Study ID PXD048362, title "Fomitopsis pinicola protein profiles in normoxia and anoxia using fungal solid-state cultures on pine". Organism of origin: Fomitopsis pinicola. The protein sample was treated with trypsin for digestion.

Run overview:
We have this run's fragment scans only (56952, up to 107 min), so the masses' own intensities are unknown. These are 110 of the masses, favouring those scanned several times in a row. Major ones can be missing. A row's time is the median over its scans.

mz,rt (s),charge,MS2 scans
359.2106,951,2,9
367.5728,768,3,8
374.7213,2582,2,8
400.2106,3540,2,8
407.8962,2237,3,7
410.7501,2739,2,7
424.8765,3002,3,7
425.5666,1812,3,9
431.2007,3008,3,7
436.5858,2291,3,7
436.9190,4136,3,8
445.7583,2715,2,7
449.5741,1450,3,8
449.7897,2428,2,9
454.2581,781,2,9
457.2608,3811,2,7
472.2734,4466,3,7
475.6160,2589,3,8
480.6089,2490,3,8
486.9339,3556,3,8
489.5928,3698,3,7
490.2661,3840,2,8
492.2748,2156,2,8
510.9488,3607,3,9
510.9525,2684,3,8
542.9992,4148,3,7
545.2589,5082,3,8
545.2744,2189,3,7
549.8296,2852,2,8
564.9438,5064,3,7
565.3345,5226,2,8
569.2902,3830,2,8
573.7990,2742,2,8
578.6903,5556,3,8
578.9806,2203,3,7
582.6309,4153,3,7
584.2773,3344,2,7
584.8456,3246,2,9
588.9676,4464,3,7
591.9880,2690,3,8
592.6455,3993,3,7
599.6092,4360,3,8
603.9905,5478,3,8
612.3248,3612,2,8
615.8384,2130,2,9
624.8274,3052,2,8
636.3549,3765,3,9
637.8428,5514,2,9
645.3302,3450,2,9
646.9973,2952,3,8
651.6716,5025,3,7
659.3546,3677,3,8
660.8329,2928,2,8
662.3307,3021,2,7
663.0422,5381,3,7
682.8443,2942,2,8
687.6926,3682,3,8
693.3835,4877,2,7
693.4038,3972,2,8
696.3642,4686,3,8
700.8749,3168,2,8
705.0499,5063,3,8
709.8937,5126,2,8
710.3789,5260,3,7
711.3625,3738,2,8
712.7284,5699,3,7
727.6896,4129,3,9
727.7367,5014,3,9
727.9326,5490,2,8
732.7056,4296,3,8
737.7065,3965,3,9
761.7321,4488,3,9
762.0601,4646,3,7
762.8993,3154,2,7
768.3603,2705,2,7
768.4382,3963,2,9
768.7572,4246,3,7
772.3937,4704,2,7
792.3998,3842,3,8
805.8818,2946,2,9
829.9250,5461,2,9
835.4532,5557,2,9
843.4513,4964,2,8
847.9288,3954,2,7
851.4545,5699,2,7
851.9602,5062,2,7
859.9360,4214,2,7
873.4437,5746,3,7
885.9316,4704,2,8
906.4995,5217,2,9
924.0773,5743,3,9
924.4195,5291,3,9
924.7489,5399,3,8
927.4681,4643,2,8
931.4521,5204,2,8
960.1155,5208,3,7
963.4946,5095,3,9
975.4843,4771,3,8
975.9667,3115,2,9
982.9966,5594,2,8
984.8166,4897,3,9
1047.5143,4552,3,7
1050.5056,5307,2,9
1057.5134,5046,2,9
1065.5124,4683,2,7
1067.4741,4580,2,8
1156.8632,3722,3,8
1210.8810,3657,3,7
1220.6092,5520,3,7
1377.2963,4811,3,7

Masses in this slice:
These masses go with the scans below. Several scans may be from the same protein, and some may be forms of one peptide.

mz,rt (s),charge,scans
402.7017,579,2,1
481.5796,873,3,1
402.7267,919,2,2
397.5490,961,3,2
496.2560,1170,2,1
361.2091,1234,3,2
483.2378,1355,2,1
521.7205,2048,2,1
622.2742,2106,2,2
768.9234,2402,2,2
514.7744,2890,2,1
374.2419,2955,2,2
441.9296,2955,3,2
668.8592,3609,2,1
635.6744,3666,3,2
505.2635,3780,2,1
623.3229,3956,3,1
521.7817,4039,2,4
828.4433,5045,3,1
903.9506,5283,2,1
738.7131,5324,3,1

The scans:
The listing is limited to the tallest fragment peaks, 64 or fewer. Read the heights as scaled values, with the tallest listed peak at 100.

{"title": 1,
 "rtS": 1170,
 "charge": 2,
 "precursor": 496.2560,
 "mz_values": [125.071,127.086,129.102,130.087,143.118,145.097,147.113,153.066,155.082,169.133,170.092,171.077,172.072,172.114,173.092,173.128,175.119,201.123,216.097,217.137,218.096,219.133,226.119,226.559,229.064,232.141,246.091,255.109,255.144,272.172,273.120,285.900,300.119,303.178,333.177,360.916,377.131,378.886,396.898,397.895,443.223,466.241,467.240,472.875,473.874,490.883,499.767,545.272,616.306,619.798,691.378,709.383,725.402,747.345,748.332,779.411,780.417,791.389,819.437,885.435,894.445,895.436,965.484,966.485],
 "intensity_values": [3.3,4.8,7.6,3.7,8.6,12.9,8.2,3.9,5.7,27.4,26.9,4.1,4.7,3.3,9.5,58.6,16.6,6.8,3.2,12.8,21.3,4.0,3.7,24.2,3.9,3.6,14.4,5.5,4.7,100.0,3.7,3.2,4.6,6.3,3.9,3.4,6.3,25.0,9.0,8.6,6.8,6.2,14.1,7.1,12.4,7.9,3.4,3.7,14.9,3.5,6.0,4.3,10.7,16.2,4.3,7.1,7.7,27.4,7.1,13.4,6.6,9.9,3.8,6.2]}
Call: SLGSNSLADK
Estimated probability: 90%
From: Obg-like ATPase 1 (FOMPIDRAFT_1167253, S8F4X4, Fomitopsis schrenkii)
Fragment annotation: 129.102 is y1-H2O | 130.087 is y1-NH3 | 147.113 is y1 | 173.128 is a2 | 201.123 is b2 | 333.177 is y3 | 791.389 is y8
Further peaks fit a co-eluting peptide: NMMAASDPR (2+), giving 175.119 is y1 | 246.091 is b2 | 272.172 is y2 | 377.131 is b3 | 545.272 is y5 | 616.306 is y6 | 747.345 is y7

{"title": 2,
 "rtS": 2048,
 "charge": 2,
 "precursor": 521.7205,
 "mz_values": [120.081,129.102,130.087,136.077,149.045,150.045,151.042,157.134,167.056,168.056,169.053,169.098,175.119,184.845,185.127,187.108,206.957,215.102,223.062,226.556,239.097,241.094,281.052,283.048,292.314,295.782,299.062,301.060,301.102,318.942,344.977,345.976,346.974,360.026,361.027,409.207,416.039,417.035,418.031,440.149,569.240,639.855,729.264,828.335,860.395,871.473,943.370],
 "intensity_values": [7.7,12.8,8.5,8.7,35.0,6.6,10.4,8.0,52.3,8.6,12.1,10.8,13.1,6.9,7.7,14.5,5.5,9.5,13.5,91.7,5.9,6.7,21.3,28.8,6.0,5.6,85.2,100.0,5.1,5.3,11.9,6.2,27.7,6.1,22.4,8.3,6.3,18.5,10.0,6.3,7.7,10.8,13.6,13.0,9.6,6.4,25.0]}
Call: VDVC(+57.02)C(+57.02)FDK
Estimated probability: 90%
From: Endoplasmic reticulum Ca-transporting P-type ATPase (FOMPIDRAFT_162650, S8E5Z6, Fomitopsis schrenkii)
Fragment annotation: 120.081 is immonium F | 129.102 is y1-H2O | 130.087 is y1-NH3 | 187.108 is a2 | 215.102 is b2 | 409.207 is y3 | 569.240 is y4 | 729.264 is y5 | 828.335 is y6 | 943.370 is y7

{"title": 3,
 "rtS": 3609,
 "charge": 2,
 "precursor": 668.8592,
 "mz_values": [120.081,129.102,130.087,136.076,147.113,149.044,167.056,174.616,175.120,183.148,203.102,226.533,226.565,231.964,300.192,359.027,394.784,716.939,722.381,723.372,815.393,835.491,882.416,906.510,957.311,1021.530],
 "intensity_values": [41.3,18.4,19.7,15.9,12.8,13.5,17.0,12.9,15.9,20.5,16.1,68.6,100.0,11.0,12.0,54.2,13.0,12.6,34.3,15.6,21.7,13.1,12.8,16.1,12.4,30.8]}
Call: TTLDALGYQLNK
Estimated probability: 90%
From: Endoplasmic reticulum Ca-transporting P-type ATPase (FOMPIDRAFT_162650, S8E5Z6, Fomitopsis schrenkii)
Fragment annotation: 129.102 is y1-H2O | 130.087 is y1-NH3 | 136.076 is immonium Y | 147.113 is y1 | 203.102 is b2 | 722.381 is y6 | 906.510 is y8 | 1021.530 is y9

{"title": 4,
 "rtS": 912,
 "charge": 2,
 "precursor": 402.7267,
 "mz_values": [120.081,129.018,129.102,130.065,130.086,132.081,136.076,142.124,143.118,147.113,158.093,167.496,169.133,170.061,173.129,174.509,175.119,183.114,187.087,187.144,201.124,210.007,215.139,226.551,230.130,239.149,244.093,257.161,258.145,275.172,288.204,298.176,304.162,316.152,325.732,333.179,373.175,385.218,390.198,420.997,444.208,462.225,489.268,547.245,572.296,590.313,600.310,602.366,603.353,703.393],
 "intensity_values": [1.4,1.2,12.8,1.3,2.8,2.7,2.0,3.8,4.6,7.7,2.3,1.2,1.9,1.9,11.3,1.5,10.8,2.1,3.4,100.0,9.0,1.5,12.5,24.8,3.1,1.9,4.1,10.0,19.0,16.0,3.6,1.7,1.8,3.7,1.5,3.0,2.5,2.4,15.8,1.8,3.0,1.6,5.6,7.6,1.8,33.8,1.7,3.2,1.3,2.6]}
Call: TLTVDQK
Estimated probability: 99%
From: Obg-like ATPase 1 (FOMPIDRAFT_1167253, S8F4X4, Fomitopsis schrenkii)
Fragment annotation: 129.102 is y1-H2O | 130.086 is y1-NH3 | 147.113 is y1 | 173.129 is int(TV-CO) | 183.114 is int(TV-H2O) | 187.144 is a2 | 201.124 is int(TV) | 215.139 is b2 | 244.093 is int(DQ) | 257.161 is y2-H2O | 258.145 is y2-NH3 | 275.172 is y2 | 298.176 is b3-H2O | 316.152 is int(TVD) | 373.175 is y3-NH3 | 390.198 is y3 | 444.208 is int(TVDQ) | 489.268 is y4 | 590.313 is y5 | 703.393 is y6

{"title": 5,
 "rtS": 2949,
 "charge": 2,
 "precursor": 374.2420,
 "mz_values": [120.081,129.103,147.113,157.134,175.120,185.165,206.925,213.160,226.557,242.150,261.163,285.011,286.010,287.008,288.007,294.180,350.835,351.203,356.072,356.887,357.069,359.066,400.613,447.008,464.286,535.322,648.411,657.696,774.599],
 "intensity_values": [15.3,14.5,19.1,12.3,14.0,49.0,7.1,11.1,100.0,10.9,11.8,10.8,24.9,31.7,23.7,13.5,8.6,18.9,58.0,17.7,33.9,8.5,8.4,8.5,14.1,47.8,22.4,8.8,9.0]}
Call: VLAIGFK
Estimated probability: 99%
From: Endoplasmic reticulum Ca-transporting P-type ATPase (FOMPIDRAFT_162650, S8E5Z6, Fomitopsis schrenkii)
Fragment annotation: 120.081 is immonium F | 129.103 is y1-H2O | 147.113 is y1 | 185.165 is a2 | 213.160 is b2 | 242.150 is int(AIG) | 294.180 is y2 | 351.203 is y3 | 464.286 is y4 | 535.322 is y5 | 648.411 is y6

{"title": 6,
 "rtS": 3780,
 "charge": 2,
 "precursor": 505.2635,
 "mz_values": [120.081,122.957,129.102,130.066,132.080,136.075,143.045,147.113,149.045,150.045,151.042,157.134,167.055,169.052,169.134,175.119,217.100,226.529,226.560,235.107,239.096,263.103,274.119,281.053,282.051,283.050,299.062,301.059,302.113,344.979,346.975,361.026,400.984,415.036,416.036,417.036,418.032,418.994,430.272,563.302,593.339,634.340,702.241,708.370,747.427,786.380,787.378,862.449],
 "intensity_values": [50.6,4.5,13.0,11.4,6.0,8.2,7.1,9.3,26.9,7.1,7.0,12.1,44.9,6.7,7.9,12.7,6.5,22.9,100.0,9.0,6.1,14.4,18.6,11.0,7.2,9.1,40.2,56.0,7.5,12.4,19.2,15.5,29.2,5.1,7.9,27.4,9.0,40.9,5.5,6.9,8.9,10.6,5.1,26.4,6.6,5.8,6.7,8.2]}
Call: FDLASITDK
Estimated probability: 90%
From: Endoplasmic reticulum Ca-transporting P-type ATPase (FOMPIDRAFT_162650, S8E5Z6, Fomitopsis schrenkii)
Fragment annotation: 120.081 is immonium F | 129.102 is y1-H2O | 147.113 is y1 | 235.107 is a2 | 263.103 is b2 | 563.302 is y5 | 634.340 is y6 | 747.427 is y7 | 862.449 is y8

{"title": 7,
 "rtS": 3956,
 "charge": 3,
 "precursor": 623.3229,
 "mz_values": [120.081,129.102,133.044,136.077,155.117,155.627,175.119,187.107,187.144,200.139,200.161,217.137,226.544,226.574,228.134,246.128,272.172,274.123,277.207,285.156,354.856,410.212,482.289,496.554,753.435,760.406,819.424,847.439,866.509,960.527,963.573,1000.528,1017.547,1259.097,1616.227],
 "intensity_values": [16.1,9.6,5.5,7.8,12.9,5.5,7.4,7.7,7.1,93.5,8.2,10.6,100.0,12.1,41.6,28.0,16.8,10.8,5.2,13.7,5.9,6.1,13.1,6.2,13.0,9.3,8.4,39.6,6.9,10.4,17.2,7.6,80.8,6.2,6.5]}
Call: C(+57.02)IMITGDNPLTAVHVAR
Estimated probability: 90%
From: Endoplasmic reticulum Ca-transporting P-type ATPase (FOMPIDRAFT_162650, S8E5Z6, Fomitopsis schrenkii)
Fragment annotation: 133.044 is a1 | 175.119 is y1 | 246.128 is a2 | 274.123 is b2 | 482.289 is y4 | 753.435 is y7 | 847.439 is b16 2+ | 866.509 is y8 | 963.573 is y9
Further peaks fit a co-eluting peptide: NIGISNFNIPR (2+), giving 228.134 is b2 | 272.172 is y2 | 285.156 is b3 | 760.406 is y6 | 960.527 is y8 | 1017.547 is y9

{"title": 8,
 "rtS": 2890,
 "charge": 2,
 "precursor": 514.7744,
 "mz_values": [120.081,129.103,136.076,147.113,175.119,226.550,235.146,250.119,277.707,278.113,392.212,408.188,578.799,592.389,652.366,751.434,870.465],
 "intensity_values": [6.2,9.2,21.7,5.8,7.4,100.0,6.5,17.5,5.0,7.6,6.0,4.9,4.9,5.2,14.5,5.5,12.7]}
Call: NYVLFSGTK
Estimated probability: 99%
From: Endoplasmic reticulum Ca-transporting P-type ATPase (FOMPIDRAFT_162650, S8E5Z6, Fomitopsis schrenkii)
Fragment annotation: 120.081 is immonium F | 129.103 is y1-H2O | 136.076 is immonium Y | 147.113 is y1 | 250.119 is a2 | 278.113 is b2 | 392.212 is y4 | 652.366 is y6 | 751.434 is y7

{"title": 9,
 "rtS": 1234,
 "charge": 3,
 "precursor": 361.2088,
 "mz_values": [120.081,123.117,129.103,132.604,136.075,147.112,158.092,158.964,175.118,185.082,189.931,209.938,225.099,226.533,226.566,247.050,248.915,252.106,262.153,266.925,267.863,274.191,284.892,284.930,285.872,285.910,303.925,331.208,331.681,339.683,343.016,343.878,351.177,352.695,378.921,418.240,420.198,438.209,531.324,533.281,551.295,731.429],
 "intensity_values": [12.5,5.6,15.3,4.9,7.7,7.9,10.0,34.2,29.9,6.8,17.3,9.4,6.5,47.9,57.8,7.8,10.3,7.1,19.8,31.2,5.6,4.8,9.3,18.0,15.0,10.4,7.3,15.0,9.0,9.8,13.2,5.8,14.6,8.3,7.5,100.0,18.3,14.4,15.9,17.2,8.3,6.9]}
Call: VNHSIISGVR
Estimated probability: 99%
From: Rho GDP-dissociation inhibitor (FOMPIDRAFT_1022692, S8EHP0, Fomitopsis schrenkii)
Fragment annotation: 158.092 is y1-NH3 | 175.118 is y1 | 274.191 is y2 | 331.208 is y3 | 351.177 is b3 | 418.240 is y4 | 420.198 is b4-H2O | 438.209 is b4 | 531.324 is y5 | 533.281 is b5-H2O | 551.295 is b5

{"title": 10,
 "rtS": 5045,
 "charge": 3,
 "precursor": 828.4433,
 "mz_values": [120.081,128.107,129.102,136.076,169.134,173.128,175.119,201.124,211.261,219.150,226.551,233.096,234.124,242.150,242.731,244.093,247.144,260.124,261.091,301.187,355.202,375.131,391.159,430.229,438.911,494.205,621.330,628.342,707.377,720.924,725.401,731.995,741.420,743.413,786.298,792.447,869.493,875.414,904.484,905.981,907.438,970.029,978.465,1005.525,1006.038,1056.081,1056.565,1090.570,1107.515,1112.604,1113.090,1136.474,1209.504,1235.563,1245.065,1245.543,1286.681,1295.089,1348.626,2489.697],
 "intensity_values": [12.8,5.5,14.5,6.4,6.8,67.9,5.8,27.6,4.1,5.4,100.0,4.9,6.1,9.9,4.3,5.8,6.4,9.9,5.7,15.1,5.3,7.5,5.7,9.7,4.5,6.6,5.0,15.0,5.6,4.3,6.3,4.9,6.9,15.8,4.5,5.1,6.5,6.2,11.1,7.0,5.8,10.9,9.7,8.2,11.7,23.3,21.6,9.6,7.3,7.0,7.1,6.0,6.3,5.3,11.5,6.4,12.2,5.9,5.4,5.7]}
Call: TGTITAENLVLEGVAGVDPSDRLR
Estimated probability: 90%
From: Endoplasmic reticulum Ca-transporting P-type ATPase (FOMPIDRAFT_162650, S8E5Z6, Fomitopsis schrenkii)
Fragment annotation: 175.119 is y1 | 260.124 is b3 | 355.202 is b4-H2O | 621.330 is y12 2+ | 628.342 is y5-H2O | 725.401 is y6-H2O | 743.413 is y6 | 970.029 is y18 2+ | 1005.525 is y19 2+ | 1112.604 is y21 2+
Further peaks fit a co-eluting peptide: AAVEPVWYLPGVAER (2+), giving 242.150 is b3 | 741.420 is y7 | 904.484 is y8 | 1090.570 is y9 | 1286.681 is y11

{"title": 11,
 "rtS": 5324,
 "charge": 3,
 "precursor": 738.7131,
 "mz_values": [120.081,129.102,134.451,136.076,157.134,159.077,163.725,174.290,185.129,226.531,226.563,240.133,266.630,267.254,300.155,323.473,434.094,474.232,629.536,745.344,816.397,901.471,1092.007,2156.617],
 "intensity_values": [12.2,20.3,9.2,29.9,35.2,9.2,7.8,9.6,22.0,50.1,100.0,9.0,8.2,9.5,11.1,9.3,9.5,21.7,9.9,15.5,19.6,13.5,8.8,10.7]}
Call: TGTITAENLVLEGVAGVDPSDR
Estimated probability: 60%
From: Endoplasmic reticulum Ca-transporting P-type ATPase (FOMPIDRAFT_162650, S8E5Z6, Fomitopsis schrenkii), if the peptide is right
Fragment annotation: 159.077 is b2 | 474.232 is y4 | 745.344 is y7 | 816.397 is y8 | 901.471 is b9

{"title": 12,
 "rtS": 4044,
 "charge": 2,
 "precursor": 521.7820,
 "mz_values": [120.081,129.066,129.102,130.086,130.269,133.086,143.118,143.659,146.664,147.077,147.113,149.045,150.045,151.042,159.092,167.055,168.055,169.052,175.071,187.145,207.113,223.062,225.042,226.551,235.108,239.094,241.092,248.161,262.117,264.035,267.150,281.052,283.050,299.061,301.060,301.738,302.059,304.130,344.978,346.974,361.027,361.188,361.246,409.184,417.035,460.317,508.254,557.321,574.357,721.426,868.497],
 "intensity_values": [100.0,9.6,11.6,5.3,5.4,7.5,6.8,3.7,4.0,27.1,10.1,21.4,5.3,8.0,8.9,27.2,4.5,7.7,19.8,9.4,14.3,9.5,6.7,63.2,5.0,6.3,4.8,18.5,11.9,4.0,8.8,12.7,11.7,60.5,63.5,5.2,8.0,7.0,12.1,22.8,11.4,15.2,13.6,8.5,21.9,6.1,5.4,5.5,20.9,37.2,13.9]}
Call: SSFFNVLTK
Estimated probability: 99%
From: Obg-like ATPase 1 (FOMPIDRAFT_1167253, S8F4X4, Fomitopsis schrenkii)
Fragment annotation: 120.081 is immonium F | 129.102 is y1-H2O | 130.086 is y1-NH3 | 147.077 is a2 | 147.113 is y1 | 175.071 is b2 | 248.161 is y2 | 304.130 is b3-H2O | 361.188 is int(FNV) | 361.246 is y3 | 460.317 is y4 | 508.254 is int(FFNV) | 574.357 is y5 | 721.426 is y6 | 868.497 is y7

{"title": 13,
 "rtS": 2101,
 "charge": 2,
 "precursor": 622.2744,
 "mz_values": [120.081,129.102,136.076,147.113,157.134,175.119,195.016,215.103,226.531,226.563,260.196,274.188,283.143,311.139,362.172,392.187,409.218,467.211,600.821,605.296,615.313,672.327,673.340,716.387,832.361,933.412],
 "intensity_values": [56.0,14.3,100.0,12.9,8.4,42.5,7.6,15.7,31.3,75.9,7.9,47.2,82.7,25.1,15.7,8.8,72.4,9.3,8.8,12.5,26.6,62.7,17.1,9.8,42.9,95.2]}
Call: YFTC(+57.02)GPDEVR
Estimated probability: 99%
From: Obg-like ATPase 1 (FOMPIDRAFT_1167253, S8F4X4, Fomitopsis schrenkii)
Fragment annotation: 120.081 is immonium F | 136.076 is immonium Y | 175.119 is y1 | 274.188 is y2 | 283.143 is a2 | 311.139 is b2 | 467.211 is y8 2+ | 615.313 is y5 | 672.327 is y6 | 832.361 is y7 | 933.412 is y8

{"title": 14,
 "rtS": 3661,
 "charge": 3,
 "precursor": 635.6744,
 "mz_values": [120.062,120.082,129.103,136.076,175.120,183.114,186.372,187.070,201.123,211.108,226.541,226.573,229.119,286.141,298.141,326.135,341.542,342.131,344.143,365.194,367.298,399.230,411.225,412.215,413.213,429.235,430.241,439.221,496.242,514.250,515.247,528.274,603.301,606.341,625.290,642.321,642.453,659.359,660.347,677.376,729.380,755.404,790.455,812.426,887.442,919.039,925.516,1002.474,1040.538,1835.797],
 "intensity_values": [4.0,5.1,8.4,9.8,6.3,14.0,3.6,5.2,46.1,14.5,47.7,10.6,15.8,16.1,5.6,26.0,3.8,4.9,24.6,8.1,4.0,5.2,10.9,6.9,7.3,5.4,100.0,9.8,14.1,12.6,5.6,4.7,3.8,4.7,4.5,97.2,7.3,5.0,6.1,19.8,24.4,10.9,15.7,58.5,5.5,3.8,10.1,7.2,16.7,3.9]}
Call: QAHIGVALLDGTPEDLQK
Estimated probability: 90%
From: Endoplasmic reticulum Ca-transporting P-type ATPase (FOMPIDRAFT_162650, S8E5Z6, Fomitopsis schrenkii)
Fragment annotation: 129.103 is y1-H2O | 286.141 is int(LDG) | 342.131 is int(PED) | 365.194 is y6 2+ | 606.341 is b6 | 659.359 is b7-H2O | 660.347 is b7-NH3 | 677.376 is b7 | 729.380 is y6 | 790.455 is b8 | 812.426 is y7-H2O | 887.442 is y8 | 1002.474 is y9
Further peaks fit a co-eluting peptide: EVDIGIPDPTGR (2+), giving 175.120 is y1 | 229.119 is b2 | 344.143 is b3 | 430.241 is y4 | 514.250 is b5 | 642.321 is y6 | 755.404 is y7 | 925.516 is y9 | 1040.538 is y10

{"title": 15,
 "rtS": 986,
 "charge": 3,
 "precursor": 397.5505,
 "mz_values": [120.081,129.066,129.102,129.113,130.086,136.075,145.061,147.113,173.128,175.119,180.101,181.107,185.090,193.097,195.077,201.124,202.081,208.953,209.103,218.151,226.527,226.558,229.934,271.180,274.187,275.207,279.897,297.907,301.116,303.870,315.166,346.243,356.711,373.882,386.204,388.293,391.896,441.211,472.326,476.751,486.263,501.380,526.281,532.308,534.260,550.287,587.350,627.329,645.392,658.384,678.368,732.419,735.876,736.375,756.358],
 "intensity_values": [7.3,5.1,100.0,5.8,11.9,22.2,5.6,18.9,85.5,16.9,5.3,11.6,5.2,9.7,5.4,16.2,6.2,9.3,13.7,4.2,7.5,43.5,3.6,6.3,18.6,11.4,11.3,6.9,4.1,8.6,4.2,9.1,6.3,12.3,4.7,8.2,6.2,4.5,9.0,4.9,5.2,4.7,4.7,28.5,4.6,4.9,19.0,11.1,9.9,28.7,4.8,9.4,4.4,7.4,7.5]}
Compared with scan 1, the neutral mass is about 199.13 Da heavier. Shared peaks include that scan's b2 and y1. Moved by the same mass: that scan's y3 to 532.308 (y5 here).
Call: SLGSNSLADKAK
Estimated probability: 99%
From: Obg-like ATPase 1 (FOMPIDRAFT_1167253, S8F4X4, Fomitopsis schrenkii)
Fragment annotation: 129.102 is y1-H2O | 130.086 is y1-NH3 | 147.113 is y1 | 173.128 is a2 | 201.124 is b2 | 218.151 is y2 | 315.166 is int(NSL) | 346.243 is y3 | 386.204 is int(NSLA) | 441.211 is b5-H2O | 532.308 is y5 | 645.392 is y6 | 732.419 is y7

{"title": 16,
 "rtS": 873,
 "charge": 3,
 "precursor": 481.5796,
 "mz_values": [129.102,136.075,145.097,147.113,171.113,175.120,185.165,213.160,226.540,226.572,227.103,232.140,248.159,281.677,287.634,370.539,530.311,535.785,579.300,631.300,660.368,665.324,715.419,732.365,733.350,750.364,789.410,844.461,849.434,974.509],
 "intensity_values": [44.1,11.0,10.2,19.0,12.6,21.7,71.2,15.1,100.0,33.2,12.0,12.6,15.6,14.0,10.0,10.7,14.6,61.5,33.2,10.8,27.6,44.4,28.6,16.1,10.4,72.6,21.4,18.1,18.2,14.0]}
Call: IGDSPEEGKGGQIR
Estimated probability: 99%
From: J domain-containing protein (FOMPIDRAFT_1026237, S8DSZ0, Fomitopsis schrenkii)
Fragment annotation: 171.113 is b2 | 175.120 is y1 | 530.311 is y5 | 535.785 is y10 2+ | 579.300 is y11 2+ | 665.324 is y13 2+ | 715.419 is y7 | 844.461 is y8

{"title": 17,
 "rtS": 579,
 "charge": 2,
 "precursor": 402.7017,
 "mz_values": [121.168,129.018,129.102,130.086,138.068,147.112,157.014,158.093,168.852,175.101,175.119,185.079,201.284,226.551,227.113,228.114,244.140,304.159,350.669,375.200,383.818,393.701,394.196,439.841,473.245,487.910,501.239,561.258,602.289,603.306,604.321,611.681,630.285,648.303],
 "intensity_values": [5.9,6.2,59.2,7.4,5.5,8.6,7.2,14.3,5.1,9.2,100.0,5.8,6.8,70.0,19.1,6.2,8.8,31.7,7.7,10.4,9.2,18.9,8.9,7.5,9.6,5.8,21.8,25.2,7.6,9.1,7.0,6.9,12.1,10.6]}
Call: RSDAAER
Estimated probability: 95%
From: Uncharacterized protein (DAEQUDRAFT_723749, A0A165S923, Daedalea quercina)
Fragment annotation: 158.093 is y1-NH3 | 175.119 is y1 | 227.113 is b2-NH3 | 228.114 is b2-NH3 13C | 244.140 is b2 | 304.159 is y2 | 375.200 is y3 | 393.701 is p-H2O 2+ | 394.196 is p-NH3 2+ | 473.245 is a5 | 501.239 is b5 | 561.258 is y5 | 602.289 is a6 | 630.285 is b6 | 648.303 is y6

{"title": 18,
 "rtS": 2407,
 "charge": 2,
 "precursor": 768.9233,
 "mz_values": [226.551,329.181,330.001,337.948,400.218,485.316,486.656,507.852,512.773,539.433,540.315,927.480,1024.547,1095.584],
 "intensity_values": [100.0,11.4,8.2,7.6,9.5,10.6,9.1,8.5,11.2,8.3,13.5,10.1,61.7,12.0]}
Call: ASLGIAPGASTAPAAGPK
Estimated probability: 90%
From: Rho GDP-dissociation inhibitor (FOMPIDRAFT_1022692, S8EHP0, Fomitopsis schrenkii)
Fragment annotation: 329.181 is b4 | 400.218 is y9 2+ | 512.773 is y12 2+ | 540.315 is y6 | 927.480 is y11 | 1024.547 is y12 | 1095.584 is y13

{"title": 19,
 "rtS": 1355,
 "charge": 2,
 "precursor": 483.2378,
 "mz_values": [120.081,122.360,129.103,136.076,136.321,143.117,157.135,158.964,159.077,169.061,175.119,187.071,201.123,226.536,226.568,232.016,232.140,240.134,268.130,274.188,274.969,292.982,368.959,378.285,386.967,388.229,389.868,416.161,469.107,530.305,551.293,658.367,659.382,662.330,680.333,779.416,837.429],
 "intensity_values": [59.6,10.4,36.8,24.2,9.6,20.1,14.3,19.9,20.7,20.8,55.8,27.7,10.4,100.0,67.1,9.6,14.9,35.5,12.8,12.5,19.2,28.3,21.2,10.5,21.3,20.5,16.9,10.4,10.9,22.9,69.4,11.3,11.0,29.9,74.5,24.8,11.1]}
Call: EGVEYNVR
Estimated probability: 99%
From: Rho GDP-dissociation inhibitor (FOMPIDRAFT_1022692, S8EHP0, Fomitopsis schrenkii)
Fragment annotation: 136.076 is immonium Y | 159.077 is a2 | 169.061 is b2-H2O | 175.119 is y1 | 187.071 is b2 | 268.130 is b3-H2O | 274.188 is y2 | 388.229 is y3 | 551.293 is y4 | 662.330 is y5-H2O | 680.333 is y5 | 779.416 is y6

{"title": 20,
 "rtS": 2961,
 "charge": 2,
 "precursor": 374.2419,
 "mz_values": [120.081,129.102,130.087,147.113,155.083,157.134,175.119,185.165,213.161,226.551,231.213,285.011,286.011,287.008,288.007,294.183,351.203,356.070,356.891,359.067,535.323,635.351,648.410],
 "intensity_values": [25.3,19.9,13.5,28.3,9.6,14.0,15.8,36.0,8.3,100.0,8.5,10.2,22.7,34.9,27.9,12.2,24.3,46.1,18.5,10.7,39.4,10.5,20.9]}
Same precursor as scan 5 and at about the same time. Shared peaks include scan 5's b2, y1, y2, y3, y5 and y6.
Call: VLAIGFK
Estimated probability: 99%
From: Endoplasmic reticulum Ca-transporting P-type ATPase (FOMPIDRAFT_162650, S8E5Z6, Fomitopsis schrenkii)
Fragment annotation: 120.081 is immonium F | 129.102 is y1-H2O | 130.087 is y1-NH3 | 147.113 is y1 | 185.165 is a2 | 213.161 is b2 | 294.183 is y2 | 351.203 is y3 | 535.323 is y5 | 648.410 is y6

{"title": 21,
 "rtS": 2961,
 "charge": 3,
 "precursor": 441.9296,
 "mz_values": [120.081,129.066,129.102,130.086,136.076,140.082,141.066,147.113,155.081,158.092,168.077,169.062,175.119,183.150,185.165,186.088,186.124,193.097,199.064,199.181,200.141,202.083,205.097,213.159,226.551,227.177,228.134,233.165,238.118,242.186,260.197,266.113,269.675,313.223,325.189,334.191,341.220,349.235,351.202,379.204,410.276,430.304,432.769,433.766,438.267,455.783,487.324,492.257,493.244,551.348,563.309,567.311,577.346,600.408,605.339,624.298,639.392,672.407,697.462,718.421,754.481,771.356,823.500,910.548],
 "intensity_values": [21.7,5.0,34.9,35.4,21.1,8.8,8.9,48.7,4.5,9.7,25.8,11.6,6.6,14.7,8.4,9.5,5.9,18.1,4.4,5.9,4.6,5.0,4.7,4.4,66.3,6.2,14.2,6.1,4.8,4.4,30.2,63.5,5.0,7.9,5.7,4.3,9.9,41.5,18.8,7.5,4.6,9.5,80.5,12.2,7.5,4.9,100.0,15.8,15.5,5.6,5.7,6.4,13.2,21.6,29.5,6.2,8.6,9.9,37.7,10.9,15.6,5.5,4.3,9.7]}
Call: LSNVSAITHIIR
Estimated probability: 90%
From: Endoplasmic reticulum Ca-transporting P-type ATPase (FOMPIDRAFT_162650, S8E5Z6, Fomitopsis schrenkii)
Fragment annotation: 158.092 is y1-NH3 | 175.119 is y1 | 269.675 is y4 2+ | 455.783 is y8 2+ | 639.392 is y5 | 823.500 is y7 | 910.548 is y8
Further peaks fit a co-eluting peptide: QGPLGGILK (2+), giving 147.113 is y1 | 186.088 is b2 | 260.197 is y2 | 430.304 is y4 | 487.324 is y5 | 600.408 is y6 | 697.462 is y7 | 754.481 is y8

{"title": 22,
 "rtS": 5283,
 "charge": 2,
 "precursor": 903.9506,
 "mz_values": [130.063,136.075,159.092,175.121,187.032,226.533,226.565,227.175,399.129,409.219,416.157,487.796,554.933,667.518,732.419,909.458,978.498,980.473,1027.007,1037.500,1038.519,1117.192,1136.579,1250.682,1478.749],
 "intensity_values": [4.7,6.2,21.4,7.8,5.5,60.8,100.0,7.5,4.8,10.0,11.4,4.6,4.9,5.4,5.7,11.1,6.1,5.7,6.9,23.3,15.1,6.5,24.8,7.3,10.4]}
Call: AAWNDIVQNTWVYAR
Estimated probability: 90%
From: Endoplasmic reticulum Ca-transporting P-type ATPase (FOMPIDRAFT_162650, S8E5Z6, Fomitopsis schrenkii)
Fragment annotation: 136.075 is immonium Y | 159.092 is immonium W | 175.121 is y1 | 409.219 is y3 | 416.157 is int(WND) | 909.458 is y7 | 1037.500 is y8 | 1136.579 is y9 | 1478.749 is y12

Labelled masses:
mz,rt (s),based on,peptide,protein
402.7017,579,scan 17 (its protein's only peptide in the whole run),RSDAAER,Uncharacterized protein (A0A165S923) (rests on one peptide)
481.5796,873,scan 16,IGDSPEEGKGGQIR,J domain-containing protein (S8DSZ0)
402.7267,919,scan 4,TLTVDQK,Obg-like ATPase 1 (S8F4X4)
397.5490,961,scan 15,SLGSNSLADKAK,Obg-like ATPase 1 (S8F4X4)
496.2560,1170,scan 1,SLGSNSLADK,Obg-like ATPase 1 (S8F4X4)
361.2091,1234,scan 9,VNHSIISGVR,Rho GDP-dissociation inhibitor (S8EHP0)
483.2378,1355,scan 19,EGVEYNVR,Rho GDP-dissociation inhibitor (S8EHP0)
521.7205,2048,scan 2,VDVC(+57.02)C(+57.02)FDK,Endoplasmic reticulum Ca-transporting P-type ATPase (S8E5Z6)
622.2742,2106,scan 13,YFTC(+57.02)GPDEVR,Obg-like ATPase 1 (S8F4X4)
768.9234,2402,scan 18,ASLGIAPGASTAPAAGPK,Rho GDP-dissociation inhibitor (S8EHP0)
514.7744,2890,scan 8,NYVLFSGTK,Endoplasmic reticulum Ca-transporting P-type ATPase (S8E5Z6)
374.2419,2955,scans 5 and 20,VLAIGFK,Endoplasmic reticulum Ca-transporting P-type ATPase (S8E5Z6)
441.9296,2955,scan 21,LSNVSAITHIIR,Endoplasmic reticulum Ca-transporting P-type ATPase (S8E5Z6)
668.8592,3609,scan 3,TTLDALGYQLNK,Endoplasmic reticulum Ca-transporting P-type ATPase (S8E5Z6)
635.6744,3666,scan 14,QAHIGVALLDGTPEDLQK,Endoplasmic reticulum Ca-transporting P-type ATPase (S8E5Z6)
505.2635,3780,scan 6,FDLASITDK,Endoplasmic reticulum Ca-transporting P-type ATPase (S8E5Z6)
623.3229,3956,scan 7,C(+57.02)IMITGDNPLTAVHVAR,Endoplasmic reticulum Ca-transporting P-type ATPase (S8E5Z6)
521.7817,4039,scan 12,SSFFNVLTK,Obg-like ATPase 1 (S8F4X4)
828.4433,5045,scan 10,TGTITAENLVLEGVAGVDPSDRLR,Endoplasmic reticulum Ca-transporting P-type ATPase (S8E5Z6)
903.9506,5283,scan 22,AAWNDIVQNTWVYAR,Endoplasmic reticulum Ca-transporting P-type ATPase (S8E5Z6)
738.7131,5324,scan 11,TGTITAENLVLEGVAGVDPSDR (uncertain),"Endoplasmic reticulum Ca-transporting P-type ATPase (S8E5Z6), if the peptide is right"

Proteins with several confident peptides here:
- Scans 1, 4, 12, 13 and 15: 5 peptides of Obg-like ATPase 1 (FOMPIDRAFT_1167253, S8F4X4, Fomitopsis schrenkii). These scans cover residues 35-43, 173-184, 197-203 and 312-321 of its 393 residues.
- Scans 2, 3, 5, 6, 7, 8, 10, 14, 20, 21 and 22: 10 peptides of Endoplasmic reticulum Ca-transporting P-type ATPase (FOMPIDRAFT_162650, S8E5Z6, Fomitopsis schrenkii). These scans cover residues 337-345, 475-506, 543-554, 632-638, 690-706, 773-787, 822-839, 904-912 and 940-951 of its 1212 residues. Scan 11 may belong here too.
- Scans 9, 18 and 19: 3 peptides of Rho GDP-dissociation inhibitor (FOMPIDRAFT_1022692, S8EHP0, Fomitopsis schrenkii). These scans cover residues 43-60, 101-108 and 113-122 of its 200 residues.